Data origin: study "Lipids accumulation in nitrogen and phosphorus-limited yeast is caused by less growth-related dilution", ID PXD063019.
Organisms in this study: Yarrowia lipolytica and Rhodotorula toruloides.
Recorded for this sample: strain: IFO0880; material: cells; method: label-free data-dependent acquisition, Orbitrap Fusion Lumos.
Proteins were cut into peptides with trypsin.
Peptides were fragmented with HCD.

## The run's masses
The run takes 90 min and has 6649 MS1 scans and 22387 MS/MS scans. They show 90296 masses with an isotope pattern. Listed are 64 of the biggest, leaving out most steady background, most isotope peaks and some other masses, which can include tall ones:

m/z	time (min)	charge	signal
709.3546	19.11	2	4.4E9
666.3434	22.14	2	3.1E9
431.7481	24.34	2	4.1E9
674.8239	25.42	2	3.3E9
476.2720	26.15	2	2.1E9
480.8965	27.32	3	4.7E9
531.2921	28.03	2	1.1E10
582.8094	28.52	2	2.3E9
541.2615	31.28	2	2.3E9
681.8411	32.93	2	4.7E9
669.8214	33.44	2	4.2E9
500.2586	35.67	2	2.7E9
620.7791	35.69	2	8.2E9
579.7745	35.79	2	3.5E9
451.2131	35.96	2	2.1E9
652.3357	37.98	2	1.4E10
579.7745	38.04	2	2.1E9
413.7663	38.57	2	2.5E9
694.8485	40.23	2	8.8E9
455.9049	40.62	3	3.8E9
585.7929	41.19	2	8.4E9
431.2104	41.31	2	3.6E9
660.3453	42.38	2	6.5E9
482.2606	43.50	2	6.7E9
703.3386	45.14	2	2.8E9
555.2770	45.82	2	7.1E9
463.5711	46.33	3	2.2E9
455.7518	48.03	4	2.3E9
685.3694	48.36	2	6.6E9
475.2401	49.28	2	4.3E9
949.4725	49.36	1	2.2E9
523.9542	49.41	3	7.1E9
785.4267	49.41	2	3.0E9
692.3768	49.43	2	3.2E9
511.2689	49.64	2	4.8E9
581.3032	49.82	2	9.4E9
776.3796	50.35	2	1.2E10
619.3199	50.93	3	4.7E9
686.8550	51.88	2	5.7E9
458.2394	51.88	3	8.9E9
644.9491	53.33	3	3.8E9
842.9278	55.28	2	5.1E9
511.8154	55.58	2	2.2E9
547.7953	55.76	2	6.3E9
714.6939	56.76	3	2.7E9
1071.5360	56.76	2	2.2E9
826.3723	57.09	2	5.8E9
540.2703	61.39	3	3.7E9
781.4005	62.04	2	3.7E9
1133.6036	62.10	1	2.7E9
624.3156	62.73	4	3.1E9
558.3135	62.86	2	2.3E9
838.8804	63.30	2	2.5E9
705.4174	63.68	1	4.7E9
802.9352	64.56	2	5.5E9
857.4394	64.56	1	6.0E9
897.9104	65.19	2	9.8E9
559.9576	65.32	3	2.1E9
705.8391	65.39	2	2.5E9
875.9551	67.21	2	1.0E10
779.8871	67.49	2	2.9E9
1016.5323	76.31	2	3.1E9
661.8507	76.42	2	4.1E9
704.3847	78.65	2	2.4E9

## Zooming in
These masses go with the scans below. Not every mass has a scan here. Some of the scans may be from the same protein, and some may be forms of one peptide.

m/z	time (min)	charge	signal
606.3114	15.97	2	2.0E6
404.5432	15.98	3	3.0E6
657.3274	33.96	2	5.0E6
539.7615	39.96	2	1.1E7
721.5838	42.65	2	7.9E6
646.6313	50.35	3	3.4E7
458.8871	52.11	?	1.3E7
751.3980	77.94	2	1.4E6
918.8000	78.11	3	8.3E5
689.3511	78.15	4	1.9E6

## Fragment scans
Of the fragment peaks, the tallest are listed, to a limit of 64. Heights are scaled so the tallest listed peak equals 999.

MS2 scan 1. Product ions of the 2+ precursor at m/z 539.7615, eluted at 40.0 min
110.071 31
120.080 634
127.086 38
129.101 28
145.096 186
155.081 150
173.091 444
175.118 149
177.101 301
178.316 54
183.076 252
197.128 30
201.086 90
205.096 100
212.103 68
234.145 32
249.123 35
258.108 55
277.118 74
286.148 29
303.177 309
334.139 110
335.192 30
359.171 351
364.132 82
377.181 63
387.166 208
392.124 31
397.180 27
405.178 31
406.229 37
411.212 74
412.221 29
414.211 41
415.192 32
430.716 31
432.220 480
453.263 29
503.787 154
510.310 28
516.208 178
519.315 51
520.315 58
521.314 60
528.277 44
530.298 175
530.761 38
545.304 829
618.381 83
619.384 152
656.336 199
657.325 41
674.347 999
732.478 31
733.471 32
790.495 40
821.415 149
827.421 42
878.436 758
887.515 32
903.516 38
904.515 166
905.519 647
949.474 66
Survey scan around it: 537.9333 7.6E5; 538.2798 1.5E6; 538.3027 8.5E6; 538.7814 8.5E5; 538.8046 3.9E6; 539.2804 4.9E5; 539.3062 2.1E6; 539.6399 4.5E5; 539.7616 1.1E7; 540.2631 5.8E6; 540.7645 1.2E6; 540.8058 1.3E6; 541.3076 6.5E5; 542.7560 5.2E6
Candidates:
1. EAGFELEQR | 99%
Labelled peaks: Imm-F 120.080, a2+ 173.091, y1+ 175.118, int. GF-CO 177.101, b2-H2O+ 183.076, b2+ 201.086, int. GF 205.096, int. FE-CO 249.123, b3+ 258.108, int. FE 277.118, y2-NH3+ 286.148, y2+ 303.177, int. GFE 334.139, a4+ 377.181, b4-H2O+ 387.166, b4+ 405.178, y6++ 411.212, y3-H2O+ 414.211, y3-NH3+ 415.192, y7-H2O++ 430.716, y3+ 432.220, b5-H2O+ 516.208, y4-NH3+ 528.277, parent-H2O++ 530.761, y4+ 545.304, y5-H2O+ 656.336, y5-NH3+ 657.325, y5+ 674.347, y6+ 821.415, y7+ 878.436, y8+ 949.474

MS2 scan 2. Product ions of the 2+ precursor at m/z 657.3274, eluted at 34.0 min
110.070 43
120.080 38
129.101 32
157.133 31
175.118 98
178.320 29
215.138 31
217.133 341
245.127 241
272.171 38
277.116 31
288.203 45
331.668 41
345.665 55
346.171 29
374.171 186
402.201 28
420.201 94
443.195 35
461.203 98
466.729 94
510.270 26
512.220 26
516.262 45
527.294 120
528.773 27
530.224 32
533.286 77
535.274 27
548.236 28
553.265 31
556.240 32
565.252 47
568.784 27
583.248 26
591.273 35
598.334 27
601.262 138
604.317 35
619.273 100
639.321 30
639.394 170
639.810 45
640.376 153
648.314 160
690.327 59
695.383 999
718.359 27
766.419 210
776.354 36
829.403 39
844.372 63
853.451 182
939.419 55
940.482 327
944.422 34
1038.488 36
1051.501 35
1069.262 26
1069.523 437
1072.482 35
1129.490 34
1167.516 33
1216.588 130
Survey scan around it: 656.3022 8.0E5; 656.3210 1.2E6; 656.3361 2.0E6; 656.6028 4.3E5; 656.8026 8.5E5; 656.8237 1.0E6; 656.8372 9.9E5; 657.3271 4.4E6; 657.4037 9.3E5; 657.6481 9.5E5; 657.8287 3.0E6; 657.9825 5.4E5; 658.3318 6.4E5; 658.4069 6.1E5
Candidates:
1. PFESSAPAPSAPR | 99%
Labelled peaks: Imm-F 120.080, y1+ 175.118, a2+ 217.133, b2+ 245.127, y2+ 272.171, int. FE 277.116, a3+ 346.171, b3+ 374.171, b4-H2O+ 443.195, b4+ 461.203, y5-NH3+ 510.270, y5+ 527.294, b5-H2O+ 530.224, y11++ 535.274, b5+ 548.236, a6+ 591.273, y6+ 598.334, b6-H2O+ 601.262, b6+ 619.273, parent-H2O++ 648.314, y7+ 695.383, y8+ 766.419, y9+ 853.451, y10+ 940.482, y11-H2O+ 1051.501, y11+ 1069.523, y12+ 1216.588

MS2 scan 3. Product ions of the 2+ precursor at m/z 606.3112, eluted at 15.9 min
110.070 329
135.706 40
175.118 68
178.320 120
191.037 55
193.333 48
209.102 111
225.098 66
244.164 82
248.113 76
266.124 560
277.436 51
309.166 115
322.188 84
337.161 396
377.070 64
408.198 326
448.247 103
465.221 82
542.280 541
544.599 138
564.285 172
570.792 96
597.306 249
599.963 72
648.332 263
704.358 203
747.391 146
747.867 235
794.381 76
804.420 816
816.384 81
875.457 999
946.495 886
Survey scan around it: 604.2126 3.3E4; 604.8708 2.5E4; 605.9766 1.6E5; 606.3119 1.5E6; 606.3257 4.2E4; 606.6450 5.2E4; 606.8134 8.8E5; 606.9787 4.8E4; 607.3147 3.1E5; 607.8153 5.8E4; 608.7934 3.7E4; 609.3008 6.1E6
Candidates:
1. AGHAAGVAESSVR | 99%
Labelled peaks: Imm-H 110.070, y1+ 175.118, int. HA 209.102, b3-H2O+ 248.113, b3+ 266.124, b8-H2O++ 309.166, b4+ 337.161, b5+ 408.198, y4+ 448.247, b6+ 465.221, y11++ 542.280, b7+ 564.285, y12++ 570.792, parent-H2O++ 597.306, y6+ 648.332, y7+ 747.391, y8+ 804.420, y9+ 875.457, y10+ 946.495

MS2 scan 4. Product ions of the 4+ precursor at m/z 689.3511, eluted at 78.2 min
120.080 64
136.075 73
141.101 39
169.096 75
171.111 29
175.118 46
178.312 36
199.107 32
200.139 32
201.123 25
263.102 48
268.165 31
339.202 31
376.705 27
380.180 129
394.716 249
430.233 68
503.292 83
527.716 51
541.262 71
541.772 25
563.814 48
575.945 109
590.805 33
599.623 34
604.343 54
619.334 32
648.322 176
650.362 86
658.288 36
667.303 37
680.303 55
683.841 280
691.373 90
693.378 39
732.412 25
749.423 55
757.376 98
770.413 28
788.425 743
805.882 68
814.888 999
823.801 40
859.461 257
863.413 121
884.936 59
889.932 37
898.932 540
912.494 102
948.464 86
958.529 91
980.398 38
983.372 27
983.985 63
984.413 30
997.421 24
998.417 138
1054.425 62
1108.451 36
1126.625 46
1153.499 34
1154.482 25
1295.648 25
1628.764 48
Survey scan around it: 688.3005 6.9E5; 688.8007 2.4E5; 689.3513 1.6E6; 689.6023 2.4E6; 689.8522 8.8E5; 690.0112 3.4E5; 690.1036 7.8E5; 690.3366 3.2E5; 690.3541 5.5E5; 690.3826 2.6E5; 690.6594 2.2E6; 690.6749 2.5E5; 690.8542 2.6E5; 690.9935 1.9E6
Candidates:
1. DRPIHLSFDVDAFDPAVAPSTGTAVR | 99%
Labelled peaks: Imm-F 120.080, int. PA-CO 141.101, int. PA 169.096, int. AV 171.111, y1+ 175.118, int. LS 201.123, int. FD 263.102, int. PAV 268.165, int. PAVA 339.202, y8++ 394.716, y9++ 430.233, y5+ 503.292, y12++ 563.814, b15+++ 575.945, b10++ 590.805, b16+++ 599.623, y6+ 604.343, b5+ 619.334, b11++ 648.322, b12++ 683.841, y7+ 691.373, b6+ 732.412, b13++ 757.376, y8-H2O+ 770.413, y8+ 788.425, b14-H2O++ 805.882, b14++ 814.888, y9+ 859.461, b15++ 863.413, b16-H2O++ 889.932, b16++ 898.932, b17++ 948.464, y10+ 958.529, b18++ 983.985, y12+ 1126.625, b14+ 1628.764

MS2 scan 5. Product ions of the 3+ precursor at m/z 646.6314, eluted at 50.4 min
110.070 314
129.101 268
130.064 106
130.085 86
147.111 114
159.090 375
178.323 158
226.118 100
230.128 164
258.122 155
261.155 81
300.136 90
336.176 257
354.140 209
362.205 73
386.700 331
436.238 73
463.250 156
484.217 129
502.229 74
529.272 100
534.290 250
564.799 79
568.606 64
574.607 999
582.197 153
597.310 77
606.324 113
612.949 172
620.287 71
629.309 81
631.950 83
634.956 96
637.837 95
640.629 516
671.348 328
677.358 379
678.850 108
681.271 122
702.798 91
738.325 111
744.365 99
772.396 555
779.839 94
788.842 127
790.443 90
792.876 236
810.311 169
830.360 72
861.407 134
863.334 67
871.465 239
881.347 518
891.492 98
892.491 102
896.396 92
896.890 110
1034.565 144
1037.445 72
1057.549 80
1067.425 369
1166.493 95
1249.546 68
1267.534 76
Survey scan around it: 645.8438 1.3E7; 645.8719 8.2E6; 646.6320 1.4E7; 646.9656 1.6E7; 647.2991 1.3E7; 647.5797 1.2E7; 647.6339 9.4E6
Candidates:
1. TDHC(nem)VEAWVTHATTNK | 99%
Labelled peaks: Imm-H 110.070, y1-H2O+ 129.101, y1-NH3+ 130.085, y1+ 147.111, Imm-W 159.090, int. AW-CO 230.128, int. AW 258.122, y2+ 261.155, y6++ 336.176, b3+ 354.140, y3+ 362.205, y7++ 386.700, y8++ 436.238, y4+ 463.250, y9++ 529.272, y5+ 534.290, y10++ 564.799, y14+++ 574.607, b4+ 582.197, y15+++ 612.949, y11++ 629.309, parent-H2O+++ 640.629, y6+ 671.348, y12++ 678.850, b5+ 681.271, b11++ 702.798, b12++ 738.325, y7+ 772.396, b13-H2O++ 779.839, b13++ 788.842, y13++ 792.876, b6+ 810.311, b14-H2O++ 830.360, y14++ 861.407, b7-H2O+ 863.334, y8+ 871.465, b7+ 881.347, b15++ 896.396, y9+ 1057.549, b8+ 1067.425, b9+ 1166.493, b10-H2O+ 1249.546, b10+ 1267.534

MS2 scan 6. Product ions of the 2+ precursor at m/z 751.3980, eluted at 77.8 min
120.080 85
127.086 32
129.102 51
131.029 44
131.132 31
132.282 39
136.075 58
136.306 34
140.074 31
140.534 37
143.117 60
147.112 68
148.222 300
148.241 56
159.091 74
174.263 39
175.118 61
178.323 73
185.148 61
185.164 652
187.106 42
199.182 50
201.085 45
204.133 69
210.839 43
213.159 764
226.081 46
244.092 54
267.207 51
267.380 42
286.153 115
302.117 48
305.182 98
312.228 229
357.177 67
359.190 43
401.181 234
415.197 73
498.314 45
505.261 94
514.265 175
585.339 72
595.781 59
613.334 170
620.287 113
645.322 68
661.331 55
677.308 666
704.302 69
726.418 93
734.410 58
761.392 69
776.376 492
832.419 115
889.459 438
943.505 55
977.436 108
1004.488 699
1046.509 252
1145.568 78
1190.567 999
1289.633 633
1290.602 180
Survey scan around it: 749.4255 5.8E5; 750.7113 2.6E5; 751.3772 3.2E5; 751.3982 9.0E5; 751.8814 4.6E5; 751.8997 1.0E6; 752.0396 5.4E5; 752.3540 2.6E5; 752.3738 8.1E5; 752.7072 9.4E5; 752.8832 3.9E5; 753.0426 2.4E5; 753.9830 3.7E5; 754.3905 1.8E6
Candidates:
1. VIVWDLVGDEATGK | 99%
Labelled peaks: y1-H2O+ 129.102, y1+ 147.112, Imm-W 159.091, a2+ 185.164, y2-NH3+ 187.106, int. EA 201.085, y2+ 204.133, b2+ 213.159, int. VW 286.153, y3+ 305.182, b3+ 312.228, y4-NH3+ 359.190, int. VWD 401.181, int. WDL 415.197, y5+ 505.261, int. IVWD 514.265, a5+ 585.339, y11++ 595.781, b5+ 613.334, y6+ 620.287, y12++ 645.322, y7+ 677.308, b6+ 726.418, y8+ 776.376, y9+ 889.459, y10+ 1004.488, y11+ 1190.567, y12+ 1289.633

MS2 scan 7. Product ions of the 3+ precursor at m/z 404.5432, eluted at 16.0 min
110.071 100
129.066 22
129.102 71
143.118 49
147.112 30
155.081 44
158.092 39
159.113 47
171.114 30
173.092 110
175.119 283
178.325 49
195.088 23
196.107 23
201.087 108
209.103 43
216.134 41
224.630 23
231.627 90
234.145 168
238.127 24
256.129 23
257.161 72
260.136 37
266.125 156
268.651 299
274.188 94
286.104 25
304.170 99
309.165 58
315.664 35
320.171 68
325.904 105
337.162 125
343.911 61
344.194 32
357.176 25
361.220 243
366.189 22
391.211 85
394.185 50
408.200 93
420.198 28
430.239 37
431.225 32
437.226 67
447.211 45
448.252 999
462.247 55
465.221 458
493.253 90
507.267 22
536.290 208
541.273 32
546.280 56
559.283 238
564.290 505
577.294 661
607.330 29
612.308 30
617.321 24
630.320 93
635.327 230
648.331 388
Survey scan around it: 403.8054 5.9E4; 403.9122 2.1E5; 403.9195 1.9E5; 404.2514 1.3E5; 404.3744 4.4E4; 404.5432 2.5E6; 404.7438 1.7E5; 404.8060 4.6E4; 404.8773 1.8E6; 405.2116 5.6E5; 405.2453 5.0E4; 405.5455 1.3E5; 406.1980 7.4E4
Same neutral mass as scan 3, at another charge and at about the same time. Recurring here: that scan's b3+, b4+, b5+, b6+, b7+, y1+, y4+ and y6+.
Candidates:
1. AGHAAGVAESSVR | 99%
Labelled peaks: Imm-H 110.071, b2+ 129.066, int. VA-CO 143.118, y1-NH3+ 158.092, int. VA 171.114, int. AE-CO 173.092, y1+ 175.119, int. GH 195.088, int. AE 201.087, int. HA 209.103, y4++ 224.630, a3+ 238.127, y2-NH3+ 257.161, b3+ 266.125, y2+ 274.188, b8-H2O++ 309.165, y6-H2O++ 315.664, b4+ 337.162, y3-NH3+ 344.194, int. GVAE 357.176, y3+ 361.220, b5+ 408.200, y4-H2O+ 430.239, y4-NH3+ 431.225, a6+ 437.226, b6-H2O+ 447.211, y4+ 448.252, b6+ 465.221, b7-H2O+ 546.280, y5-H2O+ 559.283, b7+ 564.290, y5+ 577.294, a8+ 607.330, b8-H2O+ 617.321, y6-H2O+ 630.320, b8+ 635.327, y6+ 648.331

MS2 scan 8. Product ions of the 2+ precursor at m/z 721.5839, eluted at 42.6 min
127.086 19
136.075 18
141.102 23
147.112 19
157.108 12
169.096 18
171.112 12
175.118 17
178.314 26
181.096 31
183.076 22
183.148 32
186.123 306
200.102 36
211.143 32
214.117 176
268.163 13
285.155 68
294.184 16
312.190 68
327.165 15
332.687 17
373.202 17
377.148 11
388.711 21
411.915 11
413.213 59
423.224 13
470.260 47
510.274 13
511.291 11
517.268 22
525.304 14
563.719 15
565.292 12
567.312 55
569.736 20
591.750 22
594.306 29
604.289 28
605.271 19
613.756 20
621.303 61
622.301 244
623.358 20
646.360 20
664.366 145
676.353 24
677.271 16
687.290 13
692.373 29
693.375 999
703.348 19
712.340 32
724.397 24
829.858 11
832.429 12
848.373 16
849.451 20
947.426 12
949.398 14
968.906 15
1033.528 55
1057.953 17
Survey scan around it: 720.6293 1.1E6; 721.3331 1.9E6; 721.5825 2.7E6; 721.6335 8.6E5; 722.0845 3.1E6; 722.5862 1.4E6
Candidates: not identified

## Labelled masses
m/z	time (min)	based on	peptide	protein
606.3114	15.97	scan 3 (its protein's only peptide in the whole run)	AGHAAGVAESSVR	PrpF protein (A0A0K3CQF9) (rests on one peptide)
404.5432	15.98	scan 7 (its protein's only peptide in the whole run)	AGHAAGVAESSVR	PrpF protein (A0A0K3CQF9) (rests on one peptide)
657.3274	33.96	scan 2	PFESSAPAPSAPR	Mitochondrial genome maintenance protein MGM101 (A0A2T0AGH4)
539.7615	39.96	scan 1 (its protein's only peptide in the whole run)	EAGFELEQR	RNA methyltransferase (A0A0K3CAE9) (rests on one peptide)
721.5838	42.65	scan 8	no label	-
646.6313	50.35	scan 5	TDHC(nem)VEAWVTHATTNK	Mitochondrial genome maintenance protein MGM101 (A0A2T0AGH4)
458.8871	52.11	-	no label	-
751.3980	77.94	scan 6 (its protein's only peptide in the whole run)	VIVWDLVGDEATGK	BY PROTMAP: gi|472587178|gb|EMS24677.1| F-box and WD-40 domain protein 1/11 [Rhodosporidium toruloides NP11] gi|647394634|emb|CDR35867.1| RHTO0S01e08966g1_1 [Rhodosporidium toruloides] (A0A0K3CE46) (rests on one peptide)
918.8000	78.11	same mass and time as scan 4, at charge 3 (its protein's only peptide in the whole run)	DRPIHLSFDVDAFDPAVAPSTGTAVR	Arginase (A0A511KEV7) (rests on one peptide)
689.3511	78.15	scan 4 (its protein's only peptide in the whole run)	DRPIHLSFDVDAFDPAVAPSTGTAVR	Arginase (A0A511KEV7) (rests on one peptide)

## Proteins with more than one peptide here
- Scans 2 and 5: 2 peptides of Mitochondrial genome maintenance protein MGM101 (AAT19DRAFT_12508, A0A2T0AGH4). These scans cover residues 48-60 and 278-293 of its 311 residues.